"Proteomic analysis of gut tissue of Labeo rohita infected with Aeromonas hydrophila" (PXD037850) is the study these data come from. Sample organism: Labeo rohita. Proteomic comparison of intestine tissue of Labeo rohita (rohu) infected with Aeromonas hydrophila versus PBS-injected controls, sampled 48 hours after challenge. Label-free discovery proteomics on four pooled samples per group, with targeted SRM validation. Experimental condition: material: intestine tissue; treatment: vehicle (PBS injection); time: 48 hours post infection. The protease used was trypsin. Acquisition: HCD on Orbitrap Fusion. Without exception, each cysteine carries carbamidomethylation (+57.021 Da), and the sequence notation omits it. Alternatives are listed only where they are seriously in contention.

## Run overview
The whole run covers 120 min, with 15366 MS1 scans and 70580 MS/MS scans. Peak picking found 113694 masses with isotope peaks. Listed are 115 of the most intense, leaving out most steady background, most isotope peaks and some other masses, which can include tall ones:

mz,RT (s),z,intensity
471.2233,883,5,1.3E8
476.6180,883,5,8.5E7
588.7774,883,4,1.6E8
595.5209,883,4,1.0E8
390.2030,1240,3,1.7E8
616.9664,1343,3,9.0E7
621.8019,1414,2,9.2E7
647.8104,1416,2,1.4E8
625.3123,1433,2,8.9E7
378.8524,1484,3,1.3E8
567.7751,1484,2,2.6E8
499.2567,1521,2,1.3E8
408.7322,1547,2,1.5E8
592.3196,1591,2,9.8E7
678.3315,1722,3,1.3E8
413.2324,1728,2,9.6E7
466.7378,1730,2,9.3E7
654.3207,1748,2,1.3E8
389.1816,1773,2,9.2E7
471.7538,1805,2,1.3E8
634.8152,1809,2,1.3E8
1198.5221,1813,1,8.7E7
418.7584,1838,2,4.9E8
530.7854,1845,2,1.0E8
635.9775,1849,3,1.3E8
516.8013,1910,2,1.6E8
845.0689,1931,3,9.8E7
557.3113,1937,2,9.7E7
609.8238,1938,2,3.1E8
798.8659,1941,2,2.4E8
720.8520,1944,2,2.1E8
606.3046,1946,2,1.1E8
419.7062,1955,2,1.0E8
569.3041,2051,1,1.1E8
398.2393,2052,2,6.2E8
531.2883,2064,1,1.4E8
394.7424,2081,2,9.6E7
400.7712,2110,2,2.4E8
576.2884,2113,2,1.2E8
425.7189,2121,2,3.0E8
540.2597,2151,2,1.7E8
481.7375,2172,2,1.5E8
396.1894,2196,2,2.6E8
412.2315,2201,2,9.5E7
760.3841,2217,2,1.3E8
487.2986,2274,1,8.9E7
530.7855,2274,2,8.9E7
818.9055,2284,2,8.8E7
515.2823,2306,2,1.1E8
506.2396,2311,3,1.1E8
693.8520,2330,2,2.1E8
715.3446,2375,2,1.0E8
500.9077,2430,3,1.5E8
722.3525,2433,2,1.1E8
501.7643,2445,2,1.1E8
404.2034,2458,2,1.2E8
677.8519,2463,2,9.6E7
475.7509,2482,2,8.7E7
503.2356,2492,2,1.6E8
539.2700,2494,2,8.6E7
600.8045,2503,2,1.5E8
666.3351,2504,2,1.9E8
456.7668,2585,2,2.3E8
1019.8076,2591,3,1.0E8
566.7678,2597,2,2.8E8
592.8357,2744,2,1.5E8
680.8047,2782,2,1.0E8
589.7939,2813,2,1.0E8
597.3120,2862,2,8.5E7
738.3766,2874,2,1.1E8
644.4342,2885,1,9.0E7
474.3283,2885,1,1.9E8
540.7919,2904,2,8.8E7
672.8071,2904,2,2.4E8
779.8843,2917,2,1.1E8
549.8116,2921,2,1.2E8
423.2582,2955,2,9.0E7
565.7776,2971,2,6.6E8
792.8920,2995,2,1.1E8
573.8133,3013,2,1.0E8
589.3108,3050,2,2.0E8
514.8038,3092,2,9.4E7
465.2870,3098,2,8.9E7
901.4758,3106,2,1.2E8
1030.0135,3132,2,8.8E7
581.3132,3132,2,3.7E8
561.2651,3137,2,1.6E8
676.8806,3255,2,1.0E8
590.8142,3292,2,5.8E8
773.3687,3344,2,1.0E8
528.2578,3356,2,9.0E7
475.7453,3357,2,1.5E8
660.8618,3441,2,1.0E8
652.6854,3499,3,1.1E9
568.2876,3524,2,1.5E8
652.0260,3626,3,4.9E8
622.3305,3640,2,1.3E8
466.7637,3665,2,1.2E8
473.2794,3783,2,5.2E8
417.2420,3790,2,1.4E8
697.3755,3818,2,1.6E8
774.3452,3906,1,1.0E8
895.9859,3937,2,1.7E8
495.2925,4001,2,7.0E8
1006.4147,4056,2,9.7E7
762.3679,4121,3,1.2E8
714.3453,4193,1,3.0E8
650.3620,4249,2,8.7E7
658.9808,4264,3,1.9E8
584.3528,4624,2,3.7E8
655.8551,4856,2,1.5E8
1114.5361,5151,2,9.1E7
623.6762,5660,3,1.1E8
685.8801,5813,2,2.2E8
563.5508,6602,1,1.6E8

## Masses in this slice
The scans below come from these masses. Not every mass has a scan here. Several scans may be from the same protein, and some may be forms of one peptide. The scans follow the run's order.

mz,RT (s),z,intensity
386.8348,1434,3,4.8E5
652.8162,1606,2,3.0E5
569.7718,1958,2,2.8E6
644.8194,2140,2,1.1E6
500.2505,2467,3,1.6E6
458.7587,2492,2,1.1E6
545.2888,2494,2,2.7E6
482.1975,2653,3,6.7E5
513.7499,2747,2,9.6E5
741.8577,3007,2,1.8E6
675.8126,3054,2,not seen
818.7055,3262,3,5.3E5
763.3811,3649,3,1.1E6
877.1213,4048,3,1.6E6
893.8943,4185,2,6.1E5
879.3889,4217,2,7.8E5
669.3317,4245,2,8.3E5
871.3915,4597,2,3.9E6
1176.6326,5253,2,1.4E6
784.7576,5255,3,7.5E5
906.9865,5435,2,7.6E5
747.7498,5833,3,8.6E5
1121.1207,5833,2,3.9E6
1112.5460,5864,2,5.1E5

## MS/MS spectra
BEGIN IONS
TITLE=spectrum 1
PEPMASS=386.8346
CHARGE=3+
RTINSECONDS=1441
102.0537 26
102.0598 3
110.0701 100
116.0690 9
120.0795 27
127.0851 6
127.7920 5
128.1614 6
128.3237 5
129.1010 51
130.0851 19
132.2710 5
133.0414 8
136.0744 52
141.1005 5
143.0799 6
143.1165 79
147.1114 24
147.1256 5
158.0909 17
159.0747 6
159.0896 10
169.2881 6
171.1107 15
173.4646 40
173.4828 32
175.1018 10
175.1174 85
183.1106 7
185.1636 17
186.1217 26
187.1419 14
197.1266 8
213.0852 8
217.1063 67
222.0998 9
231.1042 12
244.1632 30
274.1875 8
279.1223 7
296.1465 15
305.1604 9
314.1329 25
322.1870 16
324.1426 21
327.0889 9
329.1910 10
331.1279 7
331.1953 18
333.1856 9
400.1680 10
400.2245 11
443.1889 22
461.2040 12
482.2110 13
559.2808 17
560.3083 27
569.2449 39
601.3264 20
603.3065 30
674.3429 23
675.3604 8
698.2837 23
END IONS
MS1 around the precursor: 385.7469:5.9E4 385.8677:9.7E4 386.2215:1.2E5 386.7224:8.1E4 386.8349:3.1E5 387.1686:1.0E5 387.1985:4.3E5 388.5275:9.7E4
Interpreted peaks: y1 175.12 | y2 322.19 | y3 482.21 | y4 569.24 | y5 698.28 | b2 324.14 | b3 461.20 | b3^2 231.10 | y1-NH3 158.09 | y2-NH3 305.16 | b3-H2O 443.19 | b3-H2O^2 222.10 | a2 296.15 | immonium E 102.05 | immonium H 110.07 | immonium F 120.08 | immonium C(cam) 133.04 | immonium W 159.09
Proposed peptide: HWHESCFR
Assignment confidence: 0.99
Next best: none close

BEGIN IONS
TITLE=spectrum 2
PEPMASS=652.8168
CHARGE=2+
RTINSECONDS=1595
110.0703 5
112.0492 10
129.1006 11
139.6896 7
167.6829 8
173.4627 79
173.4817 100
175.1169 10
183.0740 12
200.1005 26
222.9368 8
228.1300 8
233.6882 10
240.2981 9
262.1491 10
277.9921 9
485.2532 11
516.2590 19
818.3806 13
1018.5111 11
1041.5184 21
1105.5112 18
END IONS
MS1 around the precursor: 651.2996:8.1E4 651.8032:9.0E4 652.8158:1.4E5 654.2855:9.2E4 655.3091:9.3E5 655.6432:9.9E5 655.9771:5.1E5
Interpreted peaks: y1 175.12 | y4 516.26 | y7 818.38 | y9 1018.51 | y10 1105.51 | b2 200.10 | y10-CH4SO 1041.52 | b2-NH3 183.07
Proposed peptide: AQSSLSSQPM(+15.99)PR
Assignment confidence: 0.90
Next best: none close

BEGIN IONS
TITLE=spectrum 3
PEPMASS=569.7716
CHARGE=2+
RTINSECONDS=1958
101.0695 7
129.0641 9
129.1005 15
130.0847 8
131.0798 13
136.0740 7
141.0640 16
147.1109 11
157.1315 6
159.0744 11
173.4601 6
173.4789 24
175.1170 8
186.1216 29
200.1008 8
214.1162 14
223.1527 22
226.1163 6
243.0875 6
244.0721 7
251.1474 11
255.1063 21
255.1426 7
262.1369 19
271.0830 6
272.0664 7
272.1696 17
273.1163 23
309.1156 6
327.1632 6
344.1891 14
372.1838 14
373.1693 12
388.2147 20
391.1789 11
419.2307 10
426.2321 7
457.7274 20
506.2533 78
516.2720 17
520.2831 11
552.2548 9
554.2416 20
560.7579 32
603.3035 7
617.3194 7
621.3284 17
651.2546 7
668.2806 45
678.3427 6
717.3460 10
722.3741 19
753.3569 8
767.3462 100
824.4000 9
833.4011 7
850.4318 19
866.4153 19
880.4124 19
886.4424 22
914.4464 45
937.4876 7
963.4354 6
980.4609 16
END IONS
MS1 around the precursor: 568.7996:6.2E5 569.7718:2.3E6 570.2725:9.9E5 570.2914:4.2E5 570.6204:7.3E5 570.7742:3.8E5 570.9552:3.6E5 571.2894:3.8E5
Interpreted peaks: y1 147.11 | y2 262.14 | y3 391.18 | y4 554.24 | y5 668.28 | y6 767.35 | y7 866.42 | y8 980.46 | b2 159.07 | b3 273.12 | b4 372.18 | y1-H2O 129.10 | y1-NH3 130.08 | y3-H2O 373.17 | y5-NH3 651.25 | y8-NH3 963.44 | b2-H2O 141.06 | b3-H2O 255.11 | a2 131.08 | a4 344.19 | p-H2O^2 560.76 | int. NV-CO 186.12 | int. NV 214.12 | immonium Y 136.07
Proposed peptide: GTNVVNYEDK
Assignment confidence: 0.99
Next best: none close

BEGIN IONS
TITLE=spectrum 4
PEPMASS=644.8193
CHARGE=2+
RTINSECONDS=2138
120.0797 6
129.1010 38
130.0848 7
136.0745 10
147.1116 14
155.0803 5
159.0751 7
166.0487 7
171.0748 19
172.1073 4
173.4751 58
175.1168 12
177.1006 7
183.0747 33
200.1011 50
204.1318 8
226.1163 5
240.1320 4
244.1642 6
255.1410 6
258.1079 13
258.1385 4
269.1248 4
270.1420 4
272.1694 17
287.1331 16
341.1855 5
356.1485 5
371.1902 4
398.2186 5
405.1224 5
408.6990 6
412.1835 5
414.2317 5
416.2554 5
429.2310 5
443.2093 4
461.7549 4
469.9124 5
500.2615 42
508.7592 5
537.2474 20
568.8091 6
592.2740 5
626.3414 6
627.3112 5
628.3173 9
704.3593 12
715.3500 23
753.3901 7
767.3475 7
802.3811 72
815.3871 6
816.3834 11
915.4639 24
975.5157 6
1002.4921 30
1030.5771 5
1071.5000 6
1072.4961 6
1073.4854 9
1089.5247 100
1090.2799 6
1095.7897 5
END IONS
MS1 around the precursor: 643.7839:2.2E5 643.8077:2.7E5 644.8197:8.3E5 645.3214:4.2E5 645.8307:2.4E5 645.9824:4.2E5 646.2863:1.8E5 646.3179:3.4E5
Compared with scan 2, the neutral mass is about 15.99 Da lighter. Shared peaks include scan 2's b2 and y1. Shifted by that mass: scan 2's y4 to 500.26, y7 to 802.38, y10 to 1089.52.
Interpreted peaks: y1 175.12 | y2 272.17 | y4 500.26 | y5 628.32 | y6 715.35 | y7 802.38 | y8 915.46 | y9 1002.49 | y10 1089.52 | b2 200.10 | b3 287.13 | y2-NH3 255.14 | y10-NH3 1072.50 | b2-NH3 183.07 | b3-H2O 269.12 | a2 172.11 | int. QP 226.12
Proposed peptide: AQSSLSSQPMPR
Assignment confidence: 0.99
Next best: none close

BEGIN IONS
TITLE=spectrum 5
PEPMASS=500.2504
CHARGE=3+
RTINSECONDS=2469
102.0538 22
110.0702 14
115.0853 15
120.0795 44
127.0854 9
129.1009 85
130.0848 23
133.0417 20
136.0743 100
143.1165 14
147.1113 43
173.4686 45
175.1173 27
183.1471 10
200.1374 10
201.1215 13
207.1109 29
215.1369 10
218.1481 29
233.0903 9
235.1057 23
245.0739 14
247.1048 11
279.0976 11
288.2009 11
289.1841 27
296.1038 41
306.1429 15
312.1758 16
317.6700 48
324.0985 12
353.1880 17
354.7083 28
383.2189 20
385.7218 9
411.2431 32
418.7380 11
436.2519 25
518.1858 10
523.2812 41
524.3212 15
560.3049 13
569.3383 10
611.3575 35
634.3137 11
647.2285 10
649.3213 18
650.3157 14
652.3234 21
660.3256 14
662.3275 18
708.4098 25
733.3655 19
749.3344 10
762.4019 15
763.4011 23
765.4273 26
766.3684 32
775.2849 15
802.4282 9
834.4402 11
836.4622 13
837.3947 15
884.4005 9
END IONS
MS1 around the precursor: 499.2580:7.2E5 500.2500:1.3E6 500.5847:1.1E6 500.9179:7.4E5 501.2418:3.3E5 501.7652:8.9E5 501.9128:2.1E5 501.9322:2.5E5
Interpreted peaks: y1 147.11 | y2 218.15 | y3 289.18 | y4 436.25 | y5 523.28 | y6 652.32 | y7 766.37 | y8 837.39 | b2 324.10 | b5 662.33 | b6 733.37 | y1-H2O 129.10 | y1-NH3 130.08 | y2-H2O 200.14 | y2-NH3 201.12 | y6-H2O 634.31 | y7-NH3 749.33 | a1 133.04 | a2 296.10 | int. SFA 306.14 | immonium E 102.05 | immonium F 120.08 | immonium Y 136.07
Proposed peptide: CYKPLANESFAAK
Assignment confidence: 0.99
Next best: none close

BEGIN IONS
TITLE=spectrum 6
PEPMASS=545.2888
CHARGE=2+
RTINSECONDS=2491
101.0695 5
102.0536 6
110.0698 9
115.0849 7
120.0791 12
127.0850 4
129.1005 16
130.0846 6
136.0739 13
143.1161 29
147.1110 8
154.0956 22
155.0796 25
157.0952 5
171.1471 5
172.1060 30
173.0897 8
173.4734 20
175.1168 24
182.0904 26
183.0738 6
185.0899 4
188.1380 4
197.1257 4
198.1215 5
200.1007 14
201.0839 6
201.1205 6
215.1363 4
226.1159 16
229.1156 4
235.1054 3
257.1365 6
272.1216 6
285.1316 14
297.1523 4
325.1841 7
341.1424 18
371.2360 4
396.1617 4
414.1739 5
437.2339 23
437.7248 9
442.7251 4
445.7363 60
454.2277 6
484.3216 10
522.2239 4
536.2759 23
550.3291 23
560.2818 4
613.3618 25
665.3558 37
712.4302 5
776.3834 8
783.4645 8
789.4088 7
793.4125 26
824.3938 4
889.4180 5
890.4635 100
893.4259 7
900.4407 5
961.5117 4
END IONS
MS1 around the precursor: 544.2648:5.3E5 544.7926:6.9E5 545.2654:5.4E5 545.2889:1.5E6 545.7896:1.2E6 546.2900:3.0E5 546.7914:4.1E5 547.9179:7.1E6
Interpreted peaks: y1 175.12 | y4 550.33 | y5 665.36 | y6 793.41 | y7 890.46 | y7^2 445.74 | b2 200.10 | b3 297.15 | y6-NH3 776.38 | b2-H2O 182.09 | b2-NH3 183.07 | b5-H2O 522.22 | a1 101.07 | a2 172.11 | p-H2O^2 536.28 | int. PQ-CO 198.12 | int. DI-CO 201.12 | int. PQ 226.12 | int. DI 229.12 | int. PQD 341.14 | int. PQDI 454.23 | immonium Y 136.07
Proposed peptide: QAPQDIYVR
Assignment confidence: 0.99
Next best: none close

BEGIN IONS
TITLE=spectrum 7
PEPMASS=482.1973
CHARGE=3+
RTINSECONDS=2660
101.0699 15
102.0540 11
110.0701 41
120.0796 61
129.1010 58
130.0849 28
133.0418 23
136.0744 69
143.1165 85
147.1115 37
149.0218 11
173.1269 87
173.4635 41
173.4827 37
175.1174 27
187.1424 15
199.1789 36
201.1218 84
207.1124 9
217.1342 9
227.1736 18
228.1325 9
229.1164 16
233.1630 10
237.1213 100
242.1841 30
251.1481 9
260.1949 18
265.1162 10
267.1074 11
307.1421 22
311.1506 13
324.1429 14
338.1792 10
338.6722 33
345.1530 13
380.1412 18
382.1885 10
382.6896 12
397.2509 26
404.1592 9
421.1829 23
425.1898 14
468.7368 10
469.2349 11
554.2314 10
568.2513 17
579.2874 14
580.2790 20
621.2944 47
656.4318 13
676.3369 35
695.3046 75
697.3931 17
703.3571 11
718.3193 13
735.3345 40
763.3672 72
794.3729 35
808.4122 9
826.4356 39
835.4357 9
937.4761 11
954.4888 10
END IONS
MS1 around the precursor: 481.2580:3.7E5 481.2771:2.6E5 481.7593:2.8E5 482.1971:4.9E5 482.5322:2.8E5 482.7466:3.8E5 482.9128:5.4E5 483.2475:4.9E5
Interpreted peaks: y1 147.11 | y2 307.14 | y3 421.18 | y4 568.25 | b3 425.19 | b4 554.23 | y1-H2O 129.10 | y1-NH3 130.08 | y3-NH3 404.16 | immonium E 102.05 | immonium H 110.07 | immonium F 120.08 | immonium C(cam) 133.04 | immonium Y 136.07
Proposed peptide: TWHEYCFNCK
Assignment confidence: 0.99
Next best: none close
Probably co-isolated: TYDLQESNVHLK, 3+, precursor 482.91. Ions: y2 260.19 | b2 265.12 | b3 380.14 | y3 397.25 | y6 697.39 | y7 826.44 | y8 954.49

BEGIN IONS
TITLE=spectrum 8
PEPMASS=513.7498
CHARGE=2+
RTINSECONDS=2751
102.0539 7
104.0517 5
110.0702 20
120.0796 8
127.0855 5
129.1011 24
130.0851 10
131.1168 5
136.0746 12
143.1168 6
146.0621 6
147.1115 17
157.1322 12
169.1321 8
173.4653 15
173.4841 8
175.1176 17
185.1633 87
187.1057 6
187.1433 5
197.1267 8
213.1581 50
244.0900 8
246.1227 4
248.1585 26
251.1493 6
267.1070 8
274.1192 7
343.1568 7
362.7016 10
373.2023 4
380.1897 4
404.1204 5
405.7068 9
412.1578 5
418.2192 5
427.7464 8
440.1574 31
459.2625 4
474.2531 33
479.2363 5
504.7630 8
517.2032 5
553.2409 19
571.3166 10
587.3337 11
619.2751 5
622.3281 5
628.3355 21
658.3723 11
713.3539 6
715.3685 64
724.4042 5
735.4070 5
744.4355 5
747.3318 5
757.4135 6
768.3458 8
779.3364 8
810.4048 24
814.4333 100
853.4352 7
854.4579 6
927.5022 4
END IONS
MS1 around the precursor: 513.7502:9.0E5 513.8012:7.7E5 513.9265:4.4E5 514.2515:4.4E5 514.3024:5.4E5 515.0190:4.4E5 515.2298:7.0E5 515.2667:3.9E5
Interpreted peaks: y1 147.11 | y2 248.16 | y4 474.25 | y5 587.33 | y6 724.40 | y6^2 362.70 | y7 853.44 | b3 440.16 | b4 553.24 | b6 779.34 | y1-H2O 129.10 | y1-NH3 130.09 | y7-H2O^2 418.22 | a1 146.06 | a3 412.16 | int. EHL 380.19 | immonium E 102.05 | immonium M 104.05 | immonium H 110.07
Proposed peptide: (+42.01)-MEHLPETK
Assignment confidence: 0.99
Next best: none close
Probably co-isolated: VIVSGPGLER, 2+, precursor 513.80. Ions: y1 175.12 | b2 213.16 | y5 571.32 | y6 628.34 | y7 715.37 | y8 814.43

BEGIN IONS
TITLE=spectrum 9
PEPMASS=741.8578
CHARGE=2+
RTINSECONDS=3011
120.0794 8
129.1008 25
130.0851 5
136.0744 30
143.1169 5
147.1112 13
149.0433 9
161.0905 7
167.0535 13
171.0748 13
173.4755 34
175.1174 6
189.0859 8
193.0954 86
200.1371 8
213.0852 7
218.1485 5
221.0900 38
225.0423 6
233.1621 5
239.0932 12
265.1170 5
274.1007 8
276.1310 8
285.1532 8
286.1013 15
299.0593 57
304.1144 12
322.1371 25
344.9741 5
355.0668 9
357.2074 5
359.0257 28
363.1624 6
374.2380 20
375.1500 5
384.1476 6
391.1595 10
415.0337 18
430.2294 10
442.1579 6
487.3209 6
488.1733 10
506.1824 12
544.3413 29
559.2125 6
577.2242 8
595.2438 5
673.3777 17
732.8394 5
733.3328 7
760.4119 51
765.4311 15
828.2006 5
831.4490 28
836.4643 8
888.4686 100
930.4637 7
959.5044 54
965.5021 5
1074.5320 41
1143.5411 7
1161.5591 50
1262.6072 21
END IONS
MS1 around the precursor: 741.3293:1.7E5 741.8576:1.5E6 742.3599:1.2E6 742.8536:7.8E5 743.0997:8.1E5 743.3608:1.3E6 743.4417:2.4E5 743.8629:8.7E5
Interpreted peaks: y1 147.11 | y3 374.24 | y4 487.32 | y5 544.34 | y6 673.38 | y7 760.41 | y8 831.45 | y9 888.47 | y10 959.50 | y11 1074.53 | y12 1161.56 | y13 1262.61 | b2 221.09 | b3 322.14 | y1-H2O 129.10 | y1-NH3 130.09 | y3-NH3 357.21 | y12-H2O 1143.54 | b4-H2O 391.16 | b5-H2O 506.18 | b6-H2O 577.22 | a2 193.10 | p-H2O^2 732.84 | p-NH3^2 733.33 | int. TS-CO 161.09 | int. TS-H2O 171.07 | int. TS 189.09 | int. YT 265.12 | int. SDA 274.10 | int. GLN 285.15 | int. TSDA 375.15 | immonium Y 136.07
Proposed peptide: GYTSDAGASEGLNLK
Assignment confidence: 0.99
Next best: none close

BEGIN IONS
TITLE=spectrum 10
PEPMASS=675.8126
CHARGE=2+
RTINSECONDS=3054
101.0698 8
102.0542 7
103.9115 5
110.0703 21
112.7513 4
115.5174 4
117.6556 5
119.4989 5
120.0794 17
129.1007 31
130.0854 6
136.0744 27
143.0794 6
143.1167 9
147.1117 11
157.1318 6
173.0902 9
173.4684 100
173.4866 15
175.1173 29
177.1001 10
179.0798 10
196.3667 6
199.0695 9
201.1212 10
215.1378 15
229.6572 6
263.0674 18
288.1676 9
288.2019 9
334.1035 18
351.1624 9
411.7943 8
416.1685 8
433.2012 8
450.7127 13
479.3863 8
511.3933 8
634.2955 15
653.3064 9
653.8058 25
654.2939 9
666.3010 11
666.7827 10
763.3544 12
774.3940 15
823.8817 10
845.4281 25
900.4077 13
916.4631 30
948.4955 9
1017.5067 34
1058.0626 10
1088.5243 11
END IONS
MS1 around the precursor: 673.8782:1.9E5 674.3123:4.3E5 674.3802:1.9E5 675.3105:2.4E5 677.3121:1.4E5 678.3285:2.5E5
Interpreted peaks: y1 175.12 | y3 433.20 | y6 774.39 | y7 845.43 | y8 916.46 | y9 1017.51 | b2 263.07 | b3 334.10 | y3-NH3 416.17 | b2-CH4SO 199.07 | b9-H2O 900.41 | immonium E 102.05
Proposed peptide: M(+15.99)DATAAELVEER
Assignment confidence: 0.99
Next best: none close

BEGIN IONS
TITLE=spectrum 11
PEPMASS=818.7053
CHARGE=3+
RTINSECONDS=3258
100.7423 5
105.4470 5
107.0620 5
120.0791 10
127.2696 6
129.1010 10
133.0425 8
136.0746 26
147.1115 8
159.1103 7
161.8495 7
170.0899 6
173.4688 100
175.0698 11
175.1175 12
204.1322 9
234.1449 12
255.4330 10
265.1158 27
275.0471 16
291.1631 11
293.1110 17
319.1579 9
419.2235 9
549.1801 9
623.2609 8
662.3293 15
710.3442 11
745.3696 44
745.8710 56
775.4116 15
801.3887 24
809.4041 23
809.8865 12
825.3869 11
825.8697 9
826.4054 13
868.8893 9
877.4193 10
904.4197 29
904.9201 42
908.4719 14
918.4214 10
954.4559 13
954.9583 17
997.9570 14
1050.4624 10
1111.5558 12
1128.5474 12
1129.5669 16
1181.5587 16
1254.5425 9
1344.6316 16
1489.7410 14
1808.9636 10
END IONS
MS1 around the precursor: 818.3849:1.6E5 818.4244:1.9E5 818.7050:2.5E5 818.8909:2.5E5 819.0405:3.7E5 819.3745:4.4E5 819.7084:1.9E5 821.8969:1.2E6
Interpreted peaks: y1 147.11 | y2 234.14 | y3 291.16 | y4 419.22 | y13 1489.74 | y13^2 745.37 | y14^2 825.39 | y15^2 868.89 | y16^2 904.42 | b2 175.07 | y1-H2O 129.10 | immonium F 120.08 | immonium C(cam) 133.04 | immonium Y 136.07 | y13^2 isotope 745.87 | y16^2 isotope 904.92
Proposed peptide: SSDGNSVASCPPQHLSTYFQGSK
Assignment confidence: 0.90
Next best: none close

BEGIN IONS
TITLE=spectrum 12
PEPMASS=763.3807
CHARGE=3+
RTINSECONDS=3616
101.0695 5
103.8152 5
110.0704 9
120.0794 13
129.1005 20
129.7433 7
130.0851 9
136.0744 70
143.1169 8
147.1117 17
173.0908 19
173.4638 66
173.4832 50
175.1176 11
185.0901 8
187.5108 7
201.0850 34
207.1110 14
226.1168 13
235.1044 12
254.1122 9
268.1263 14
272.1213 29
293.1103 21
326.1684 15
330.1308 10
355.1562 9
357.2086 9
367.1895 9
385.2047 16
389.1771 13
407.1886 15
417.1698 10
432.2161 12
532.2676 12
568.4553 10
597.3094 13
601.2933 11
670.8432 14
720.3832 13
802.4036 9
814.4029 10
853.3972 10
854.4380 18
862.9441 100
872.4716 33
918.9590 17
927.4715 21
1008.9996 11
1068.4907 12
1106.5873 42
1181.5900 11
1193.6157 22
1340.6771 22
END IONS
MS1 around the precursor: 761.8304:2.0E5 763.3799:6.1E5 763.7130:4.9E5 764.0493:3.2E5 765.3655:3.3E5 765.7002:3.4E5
Interpreted peaks: y1 147.11 | y8 872.47 | y10 1106.59 | y11 1193.62 | y11^2 597.31 | y12 1340.68 | y12^2 670.84 | y13^2 720.38 | y16^2 862.94 | y17^2 927.47 | y18^2 1009.00 | b2 201.09 | b3 272.12 | y1-H2O 129.10 | y1-NH3 130.09 | y16-NH3^2 854.44 | y17-NH3^2 918.96 | b3-H2O 254.11 | b4-H2O 417.17 | a2 173.09 | int. PS 185.09 | int. AY-CO 207.11 | int. AY 235.10 | int. YE 293.11 | int. PSTV 385.20 | int. PSTVF 532.27 | immonium Q 101.07 | immonium H 110.07 | immonium F 120.08 | immonium Y 136.07
Proposed peptide: EAAYEPSTVFSPHPNSLQSVK
Assignment confidence: 0.99
Next best: none close

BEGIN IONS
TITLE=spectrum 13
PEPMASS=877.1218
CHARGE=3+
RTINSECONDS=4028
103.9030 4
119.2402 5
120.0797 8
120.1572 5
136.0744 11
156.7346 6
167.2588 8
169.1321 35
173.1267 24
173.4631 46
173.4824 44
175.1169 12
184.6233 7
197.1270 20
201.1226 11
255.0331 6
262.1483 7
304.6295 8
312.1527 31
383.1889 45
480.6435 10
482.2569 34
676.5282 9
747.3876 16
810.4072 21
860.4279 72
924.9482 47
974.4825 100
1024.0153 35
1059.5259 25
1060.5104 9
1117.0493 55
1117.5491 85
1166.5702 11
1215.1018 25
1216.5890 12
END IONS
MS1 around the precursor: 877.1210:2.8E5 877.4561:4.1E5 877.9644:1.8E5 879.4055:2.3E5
Interpreted peaks: y1 175.12 | y2 262.15 | y13^2 747.39 | y15^2 860.43 | y16^2 924.95 | y17^2 974.48 | y18^2 1024.02 | y19^2 1059.53 | y20^2 1117.05 | y21^2 1166.57 | y22^2 1215.10 | y22^3 810.41 | b2 201.12 | a2 173.13 | int. PV-CO 169.13 | int. PV 197.13 | int. PVD 312.15 | int. PVDA 383.19 | int. PVDAV 482.26 | y20^2 isotope 1117.55
Proposed peptide: SIPVDAVVEPEGEIVRPPPQEESR
Assignment confidence: 0.90
Next best: none close

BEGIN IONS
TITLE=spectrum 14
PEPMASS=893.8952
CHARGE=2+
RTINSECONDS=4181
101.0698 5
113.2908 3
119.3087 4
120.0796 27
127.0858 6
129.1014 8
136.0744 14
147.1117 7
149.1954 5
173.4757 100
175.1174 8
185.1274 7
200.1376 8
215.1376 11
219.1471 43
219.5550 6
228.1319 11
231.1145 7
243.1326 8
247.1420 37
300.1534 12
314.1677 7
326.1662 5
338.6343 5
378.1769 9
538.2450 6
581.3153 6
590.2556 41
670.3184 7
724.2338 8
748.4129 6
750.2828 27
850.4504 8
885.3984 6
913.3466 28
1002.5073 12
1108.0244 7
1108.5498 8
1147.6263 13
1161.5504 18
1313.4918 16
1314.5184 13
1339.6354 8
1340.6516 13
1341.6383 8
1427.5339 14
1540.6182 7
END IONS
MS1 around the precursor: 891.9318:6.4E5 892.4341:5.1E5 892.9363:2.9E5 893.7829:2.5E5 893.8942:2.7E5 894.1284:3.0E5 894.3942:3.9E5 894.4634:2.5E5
Interpreted peaks: y1 147.11 | y3 378.18 | y5 590.26 | y6 750.28 | y7 913.35 | y11 1313.49 | y12 1427.53 | y13 1540.62 | b2 247.14 | y1-H2O 129.10 | y2-H2O 200.14 | a2 219.15 | int. IN 228.13 | immonium F 120.08 | immonium Y 136.07
Proposed peptide: FVINGDDIYCPDCAK
Assignment confidence: 0.99
Next best: none close

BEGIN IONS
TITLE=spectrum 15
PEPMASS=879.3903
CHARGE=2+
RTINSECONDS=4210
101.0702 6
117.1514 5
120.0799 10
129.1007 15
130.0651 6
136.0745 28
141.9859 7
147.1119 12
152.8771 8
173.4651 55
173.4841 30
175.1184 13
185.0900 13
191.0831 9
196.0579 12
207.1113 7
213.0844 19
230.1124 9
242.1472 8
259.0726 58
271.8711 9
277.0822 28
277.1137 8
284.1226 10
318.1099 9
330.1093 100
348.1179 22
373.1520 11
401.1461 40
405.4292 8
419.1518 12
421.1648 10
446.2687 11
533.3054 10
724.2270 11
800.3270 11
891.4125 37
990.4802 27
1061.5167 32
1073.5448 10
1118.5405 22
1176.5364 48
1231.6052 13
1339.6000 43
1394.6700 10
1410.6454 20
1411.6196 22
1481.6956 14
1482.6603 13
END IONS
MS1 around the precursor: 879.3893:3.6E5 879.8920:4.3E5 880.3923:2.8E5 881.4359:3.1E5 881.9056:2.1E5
Interpreted peaks: y1 147.11 | y3 446.27 | y4 533.31 | y7 891.41 | y8 990.48 | y9 1061.52 | y10 1176.54 | y11 1339.60 | y12 1410.65 | y13 1481.70 | b2 277.08 | b3 348.12 | b4 419.15 | y1-H2O 129.10 | b2-CH4SO 213.08 | b2-H2O 259.07 | b3-CH4SO 284.12 | b3-H2O 330.11 | b4-H2O 401.15 | int. AAYD 421.16 | immonium Y 136.07
Proposed peptide: EM(+15.99)AAYDAVNDESWLK
Assignment confidence: 0.99
Next best: none close

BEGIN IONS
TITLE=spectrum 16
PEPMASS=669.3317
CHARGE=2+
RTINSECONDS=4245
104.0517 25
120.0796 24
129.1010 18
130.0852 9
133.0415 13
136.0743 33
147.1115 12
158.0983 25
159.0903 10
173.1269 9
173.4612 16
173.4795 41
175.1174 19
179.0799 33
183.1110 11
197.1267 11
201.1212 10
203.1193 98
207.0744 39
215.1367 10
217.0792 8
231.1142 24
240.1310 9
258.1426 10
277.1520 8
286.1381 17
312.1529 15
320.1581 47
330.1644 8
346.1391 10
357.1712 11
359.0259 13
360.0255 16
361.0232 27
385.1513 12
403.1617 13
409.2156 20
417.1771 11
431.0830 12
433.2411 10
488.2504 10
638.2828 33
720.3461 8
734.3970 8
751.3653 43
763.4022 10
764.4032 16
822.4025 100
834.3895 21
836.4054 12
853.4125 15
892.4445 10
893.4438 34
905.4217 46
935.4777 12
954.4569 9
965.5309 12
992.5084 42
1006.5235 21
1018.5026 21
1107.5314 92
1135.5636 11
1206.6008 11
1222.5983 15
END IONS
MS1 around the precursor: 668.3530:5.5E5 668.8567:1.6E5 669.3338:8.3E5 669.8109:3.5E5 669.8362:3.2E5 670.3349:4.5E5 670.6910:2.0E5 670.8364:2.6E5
Interpreted peaks: y1 175.12 | y3 409.22 | y5 638.28 | y6 751.37 | y7 822.40 | y8 935.48 | y9 992.51 | y10 1107.53 | y11 1206.60 | b2 231.11 | b3 346.14 | b4 403.16 | b4-H2O 385.15 | a2 203.12 | int. DGL 286.14 | int. DGLA 357.17 | immonium M 104.05 | immonium F 120.08
Proposed peptide: MVDGLAINDFSR
Assignment confidence: 0.99
Next best: none close

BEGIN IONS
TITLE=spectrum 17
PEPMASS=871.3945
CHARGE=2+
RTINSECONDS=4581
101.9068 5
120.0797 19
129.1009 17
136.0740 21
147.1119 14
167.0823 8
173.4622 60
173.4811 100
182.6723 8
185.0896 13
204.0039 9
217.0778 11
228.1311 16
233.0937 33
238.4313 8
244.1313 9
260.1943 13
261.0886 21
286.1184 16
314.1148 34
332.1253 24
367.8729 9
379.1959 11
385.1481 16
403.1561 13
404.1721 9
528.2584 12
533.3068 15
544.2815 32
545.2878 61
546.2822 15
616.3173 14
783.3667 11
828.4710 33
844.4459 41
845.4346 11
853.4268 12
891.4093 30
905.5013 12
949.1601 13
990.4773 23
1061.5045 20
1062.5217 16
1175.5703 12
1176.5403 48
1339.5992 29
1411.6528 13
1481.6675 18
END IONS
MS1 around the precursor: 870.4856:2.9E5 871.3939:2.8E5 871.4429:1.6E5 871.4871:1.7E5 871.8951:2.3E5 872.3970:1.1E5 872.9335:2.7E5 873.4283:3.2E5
Compared with scan 15, this peptide measures about 15.99 Da lighter. Recurring here: that scan's y1, y4, y7, y8, y9, y10, y11 and y13. Shifted by that mass: scan 15's b2 to 261.09, b3 to 332.13, b4 to 403.16.
Interpreted peaks: y1 147.11 | y2 260.19 | y4 533.31 | y7 891.41 | y8 990.48 | y9 1061.50 | y10 1176.54 | y11 1339.60 | y13 1481.67 | b2 261.09 | b3 332.13 | b4 403.16 | y1-H2O 129.10 | b3-H2O 314.11 | b4-H2O 385.15 | a2 233.09 | immonium Y 136.07
Proposed peptide: EMAAYDAVNDESWLK
Assignment confidence: 0.99
Next best: none close

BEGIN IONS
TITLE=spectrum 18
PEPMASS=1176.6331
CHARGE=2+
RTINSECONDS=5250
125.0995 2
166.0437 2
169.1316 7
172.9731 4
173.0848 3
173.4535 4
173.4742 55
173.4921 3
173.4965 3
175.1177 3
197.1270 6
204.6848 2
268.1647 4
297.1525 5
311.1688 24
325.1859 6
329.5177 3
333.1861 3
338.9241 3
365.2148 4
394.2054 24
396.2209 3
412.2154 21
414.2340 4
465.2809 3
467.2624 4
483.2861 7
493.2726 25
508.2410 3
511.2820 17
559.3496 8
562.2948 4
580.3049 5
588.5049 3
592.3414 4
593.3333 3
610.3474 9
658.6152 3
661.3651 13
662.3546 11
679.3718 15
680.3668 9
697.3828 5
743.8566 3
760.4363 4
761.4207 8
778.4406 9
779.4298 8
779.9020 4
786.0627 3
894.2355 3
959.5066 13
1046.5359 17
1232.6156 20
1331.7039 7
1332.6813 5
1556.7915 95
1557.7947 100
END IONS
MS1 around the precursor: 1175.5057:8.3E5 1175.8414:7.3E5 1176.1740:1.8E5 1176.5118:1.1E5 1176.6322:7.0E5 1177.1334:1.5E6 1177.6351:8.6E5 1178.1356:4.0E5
Interpreted peaks: y1 175.12 | y3 333.19 | y5 559.35 | y9 959.51 | y10 1046.54 | y11 1232.62 | y14 1556.79 | b7 697.38 | b3-H2O 268.16 | b4-H2O 365.21 | b7-H2O 679.37 | b8-H2O 778.44 | b8-NH3 779.43 | int. PVN 311.17 | int. VPQ 325.19 | int. PVNT 412.22 | int. VNTV 414.23 | int. PVNTV 511.28 | y14 isotope 1557.79
Proposed peptide: VSVPVNTVPQVWSPTSDIIASR
Assignment confidence: 0.90
Next best: none close

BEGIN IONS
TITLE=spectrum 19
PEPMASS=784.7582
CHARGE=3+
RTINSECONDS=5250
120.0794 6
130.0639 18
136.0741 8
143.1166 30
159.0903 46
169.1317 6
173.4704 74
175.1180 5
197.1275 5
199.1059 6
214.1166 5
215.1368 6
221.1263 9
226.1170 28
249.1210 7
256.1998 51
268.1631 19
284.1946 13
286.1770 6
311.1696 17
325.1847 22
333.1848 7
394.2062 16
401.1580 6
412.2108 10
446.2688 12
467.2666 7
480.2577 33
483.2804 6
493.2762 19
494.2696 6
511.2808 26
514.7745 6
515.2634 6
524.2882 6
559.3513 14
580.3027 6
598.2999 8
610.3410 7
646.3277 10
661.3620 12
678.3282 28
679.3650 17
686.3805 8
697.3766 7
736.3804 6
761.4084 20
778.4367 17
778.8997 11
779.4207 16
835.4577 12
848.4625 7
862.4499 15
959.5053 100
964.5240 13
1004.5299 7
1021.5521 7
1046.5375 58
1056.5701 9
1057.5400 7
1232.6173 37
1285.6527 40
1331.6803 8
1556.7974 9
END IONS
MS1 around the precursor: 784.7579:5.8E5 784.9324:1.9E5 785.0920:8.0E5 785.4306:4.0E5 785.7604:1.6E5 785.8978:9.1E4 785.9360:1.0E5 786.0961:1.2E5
The same neutral mass as scan 18, in a different charge state and at about the same time. Recurring here: that scan's b7, y1, y3, y5, y9, y10, y11 and y14.
Interpreted peaks: y1 175.12 | y3 333.18 | y4 446.27 | y5 559.35 | y7 761.41 | y8 862.45 | y9 959.51 | y9^2 480.26 | y10 1046.54 | y11 1232.62 | y12 1331.68 | y14 1556.80 | y14^2 778.90 | b3 286.18 | b7 697.38 | b10 1021.55 | y10-NH3^2 515.26 | b3-H2O 268.16 | b7-H2O 679.37 | b8-H2O 778.44 | b8-NH3 779.42 | b10-NH3 1004.53 | int. VP-CO 169.13 | int. VP 197.13 | int. PT 199.11 | int. VN 214.12 | int. PQ 226.12 | int. PVN 311.17 | int. VPQ 325.18 | int. PVNTV 511.28 | immonium W 159.09
Proposed peptide: VSVPVNTVPQVWSPTSDIIASR
Assignment confidence: 0.99
Next best: none close

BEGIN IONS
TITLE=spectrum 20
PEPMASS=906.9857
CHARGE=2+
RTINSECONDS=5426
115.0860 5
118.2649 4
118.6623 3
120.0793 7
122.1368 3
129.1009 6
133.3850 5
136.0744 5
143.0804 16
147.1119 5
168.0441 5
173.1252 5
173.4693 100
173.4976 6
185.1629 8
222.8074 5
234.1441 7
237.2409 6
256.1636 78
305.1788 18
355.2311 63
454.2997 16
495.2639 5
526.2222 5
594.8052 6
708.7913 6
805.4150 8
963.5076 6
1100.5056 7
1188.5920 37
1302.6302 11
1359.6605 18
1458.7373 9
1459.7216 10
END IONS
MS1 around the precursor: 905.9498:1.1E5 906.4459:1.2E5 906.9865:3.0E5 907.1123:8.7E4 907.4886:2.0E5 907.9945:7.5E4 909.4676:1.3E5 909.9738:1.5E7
Interpreted peaks: y1 147.11 | y2 234.14 | y3 305.18 | y7 805.42 | y11 1188.59 | y11^2 594.81 | y12 1302.63 | y13 1359.66 | y14 1458.74 | b1 143.08 | b2 256.16 | b3 355.23 | b4 454.30 | y1-H2O 129.10 | a1 115.09
Proposed peptide: (+43.01)-VLVVGNPANTNCLIASK
Assignment confidence: 0.85
Next best: none close

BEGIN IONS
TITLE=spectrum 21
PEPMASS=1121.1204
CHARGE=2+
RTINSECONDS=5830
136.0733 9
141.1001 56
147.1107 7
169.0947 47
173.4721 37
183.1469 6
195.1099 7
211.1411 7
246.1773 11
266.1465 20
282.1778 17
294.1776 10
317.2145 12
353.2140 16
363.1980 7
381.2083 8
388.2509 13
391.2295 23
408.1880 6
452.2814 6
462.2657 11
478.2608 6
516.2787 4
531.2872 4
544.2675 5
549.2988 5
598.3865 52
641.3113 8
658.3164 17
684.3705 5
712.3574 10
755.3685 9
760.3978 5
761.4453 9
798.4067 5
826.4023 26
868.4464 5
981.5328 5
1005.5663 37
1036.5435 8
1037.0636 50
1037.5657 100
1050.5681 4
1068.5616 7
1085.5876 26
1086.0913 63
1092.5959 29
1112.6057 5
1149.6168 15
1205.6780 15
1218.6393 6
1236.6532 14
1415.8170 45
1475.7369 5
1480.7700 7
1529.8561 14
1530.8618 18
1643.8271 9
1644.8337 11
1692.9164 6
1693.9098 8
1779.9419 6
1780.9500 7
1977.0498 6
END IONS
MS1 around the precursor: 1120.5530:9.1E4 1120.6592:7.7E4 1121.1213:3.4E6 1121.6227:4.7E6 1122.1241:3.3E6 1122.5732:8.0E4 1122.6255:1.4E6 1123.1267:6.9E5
Interpreted peaks: y1 147.11 | y2 246.18 | y3 317.21 | y4 388.25 | y6 598.39 | y7 761.45 | y9 1005.57 | y10 1092.60 | y11 1205.68 | y13 1415.82 | y14 1529.86 | y15 1692.92 | y16 1779.94 | y19^2 1037.06 | y20^2 1085.59 | b2 169.09 | b3 266.15 | b4 363.20 | b5 462.27 | b6 549.30 | b7 712.36 | b8 826.40 | b10 1036.54 | b11 1149.62 | b12 1236.65 | b14 1480.77 | b15 1643.83 | b6-H2O 531.29 | b12-H2O 1218.64 | a2 141.10 | a8 798.41 | int. PI-CO 183.15 | int. PP 195.11 | int. PI 211.14 | int. PLA 282.18 | int. PPV 294.18 | int. PLAA 353.21 | int. PPVS 381.21 | int. PPPV 391.23 | int. PFY 408.19 | int. PLAAV 452.28 | int. PPPVS 478.26 | int. PPVSY 544.27 | int. PPVSYN 658.32 | immonium Y 136.07 | y19^2 isotope 1037.57 | y20^2 isotope 1086.09 | y14 isotope 1530.86 | b15 isotope 1644.83 | y15 isotope 1693.91 | y16 isotope 1780.95
Proposed peptide: APPPVSYNPILSPFYPLAAVK
Assignment confidence: 0.99
Next best: none close

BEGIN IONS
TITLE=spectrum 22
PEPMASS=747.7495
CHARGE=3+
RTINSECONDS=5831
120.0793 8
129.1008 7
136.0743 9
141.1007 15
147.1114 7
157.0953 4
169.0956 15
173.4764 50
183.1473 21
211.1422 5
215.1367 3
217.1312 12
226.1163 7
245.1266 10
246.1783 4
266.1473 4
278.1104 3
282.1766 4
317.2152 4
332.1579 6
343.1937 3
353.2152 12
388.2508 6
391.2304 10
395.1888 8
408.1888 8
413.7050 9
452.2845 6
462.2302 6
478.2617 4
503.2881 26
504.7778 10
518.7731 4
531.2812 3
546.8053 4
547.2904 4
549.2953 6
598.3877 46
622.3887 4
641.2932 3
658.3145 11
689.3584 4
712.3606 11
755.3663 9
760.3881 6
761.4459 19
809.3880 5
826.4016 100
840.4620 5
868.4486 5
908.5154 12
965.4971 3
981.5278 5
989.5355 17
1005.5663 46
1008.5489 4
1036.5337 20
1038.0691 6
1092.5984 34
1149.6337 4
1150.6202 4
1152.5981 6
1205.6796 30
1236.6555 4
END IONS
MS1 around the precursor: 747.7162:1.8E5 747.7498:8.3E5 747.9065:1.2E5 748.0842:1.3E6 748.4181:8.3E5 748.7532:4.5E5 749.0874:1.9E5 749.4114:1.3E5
The same neutral mass as scan 21, at another charge and at about the same time. Recurring here: scan 21's y2, y3, y4, y6, y7, y9, y10 and y11.
Interpreted peaks: y1 147.11 | y2 246.18 | y3 317.22 | y4 388.25 | y6 598.39 | y7 761.45 | y8 908.52 | y9 1005.57 | y9^2 503.29 | y10 1092.60 | y10^2 546.81 | y11 1205.68 | b2 169.10 | b3 266.15 | b6 549.30 | b7 712.36 | b8 826.40 | b10 1036.53 | b12 1236.66 | y1-H2O 129.10 | b6-H2O 531.28 | a2 141.10 | int. PI-CO 183.15 | int. PI 211.14 | int. PF-CO 217.13 | int. PF 245.13 | int. YN 278.11 | int. PLA 282.18 | int. SPF 332.16 | int. PLAA 353.22 | int. PPPV 391.23 | int. PFY 408.19 | int. PLAAV 452.28 | int. PPPVS 478.26 | int. PPVSYN 658.31 | int. PFYPLA 689.36 | immonium F 120.08 | immonium Y 136.07
Proposed peptide: APPPVSYNPILSPFYPLAAVK
Assignment confidence: 0.99
Next best: none close

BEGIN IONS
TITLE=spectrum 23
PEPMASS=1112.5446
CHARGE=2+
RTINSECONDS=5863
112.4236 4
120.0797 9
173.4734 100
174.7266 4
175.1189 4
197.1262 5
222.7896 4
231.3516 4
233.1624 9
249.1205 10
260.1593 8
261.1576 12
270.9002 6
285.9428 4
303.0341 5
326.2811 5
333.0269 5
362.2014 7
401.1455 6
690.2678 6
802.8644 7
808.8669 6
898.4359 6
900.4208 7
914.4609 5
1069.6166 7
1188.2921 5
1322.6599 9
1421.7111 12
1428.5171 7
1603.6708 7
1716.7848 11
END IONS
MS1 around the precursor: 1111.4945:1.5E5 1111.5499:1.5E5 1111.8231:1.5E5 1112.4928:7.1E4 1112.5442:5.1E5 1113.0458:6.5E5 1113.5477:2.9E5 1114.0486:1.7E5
Interpreted peaks: y3 260.16 | y12 1322.66 | y13 1421.71 | b7 690.27 | b16 1716.78 | b4-H2O 401.15 | b17-H2O^2 900.42 | int. LTF 362.20 | immonium F 120.08
Proposed peptide: MDATAAELVEERDTALTFLGA
Assignment confidence: 0.90
Next best: none close

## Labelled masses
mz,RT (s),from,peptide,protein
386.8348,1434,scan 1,HWHESCFR,Four and a half LIM domains protein 1 (A0ABQ8M1P4)
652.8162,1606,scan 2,AQSSLSSQPM(+15.99)PR,Synaptopodin-2 (A0ABQ8N0C9)
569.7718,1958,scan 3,GTNVVNYEDK,Four and a half LIM domains protein 1 (A0ABQ8M1P4)
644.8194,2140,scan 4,AQSSLSSQPMPR,Synaptopodin-2 (A0ABQ8N0C9)
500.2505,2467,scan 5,CYKPLANESFAAK,Four and a half LIM domains protein 1 (A0ABQ8M1P4)
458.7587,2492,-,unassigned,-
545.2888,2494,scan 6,QAPQDIYVR,Synaptopodin-2 (A0ABQ8N0C9)
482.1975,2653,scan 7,TWHEYCFNCK,Four and a half LIM domains protein 1 (A0ABQ8M1P4)
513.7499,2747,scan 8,(+42.01)-MEHLPETK,Synaptopodin-2 (A0ABQ8N0C9)
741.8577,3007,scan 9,GYTSDAGASEGLNLK,Synaptopodin-2 (A0ABQ8N0C9)
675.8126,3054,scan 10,M(+15.99)DATAAELVEER,Malate dehydrogenase (A0A498LUN9)
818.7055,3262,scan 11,SSDGNSVASCPPQHLSTYFQGSK,Synaptopodin-2 (A0ABQ8N0C9)
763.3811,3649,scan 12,EAAYEPSTVFSPHPNSLQSVK,a variant or close relative of Synaptopodin-2 (A0ABQ8N0C9)
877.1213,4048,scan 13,SIPVDAVVEPEGEIVRPPPQEESR,Synaptopodin-2 (A0ABQ8N0C9)
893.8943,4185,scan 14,FVINGDDIYCPDCAK,Four and a half LIM domains protein 1 (A0ABQ8M1P4)
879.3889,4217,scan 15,EM(+15.99)AAYDAVNDESWLK,Malate dehydrogenase (A0A498LUN9)
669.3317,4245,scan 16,MVDGLAINDFSR,Malate dehydrogenase (A0A498LUN9)
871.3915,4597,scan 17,EMAAYDAVNDESWLK,Malate dehydrogenase (A0A498LUN9)
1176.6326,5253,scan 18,VSVPVNTVPQVWSPTSDIIASR,Synaptopodin-2 (A0ABQ8N0C9)
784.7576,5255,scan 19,VSVPVNTVPQVWSPTSDIIASR,Synaptopodin-2 (A0ABQ8N0C9)
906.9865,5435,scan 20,(+43.01)-VLVVGNPANTNCLIASK,Malate dehydrogenase (A0A498LUN9)
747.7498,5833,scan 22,APPPVSYNPILSPFYPLAAVK,Synaptopodin-2 (A0ABQ8N0C9)
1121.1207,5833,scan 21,APPPVSYNPILSPFYPLAAVK,Synaptopodin-2 (A0ABQ8N0C9)
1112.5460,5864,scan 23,MDATAAELVEERDTALTFLGA,Malate dehydrogenase (A0A498LUN9)

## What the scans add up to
- Scans 1, 3, 5, 7 and 14: 5 peptides of Four and a half LIM domains protein 1 (H4Q32_020840, A0ABQ8M1P4). These scans cover residues 60-67, 71-83, 235-254 and 265-279 of its 281 residues.
- Scans 2, 4, 6, 8, 9, 11, 12, 13, 18, 19, 21 and 22: 9 peptides of Synaptopodin-2 (H4Q32_005278, A0ABQ8N0C9) or of its close relatives.
- Scans 10, 15, 16, 17, 20 and 23: 5 peptides of Malate dehydrogenase (ROHU_011259, A0A498LUN9). These scans cover residues 126-142, 206-220, 299-310 and 313-333 of its 333 residues.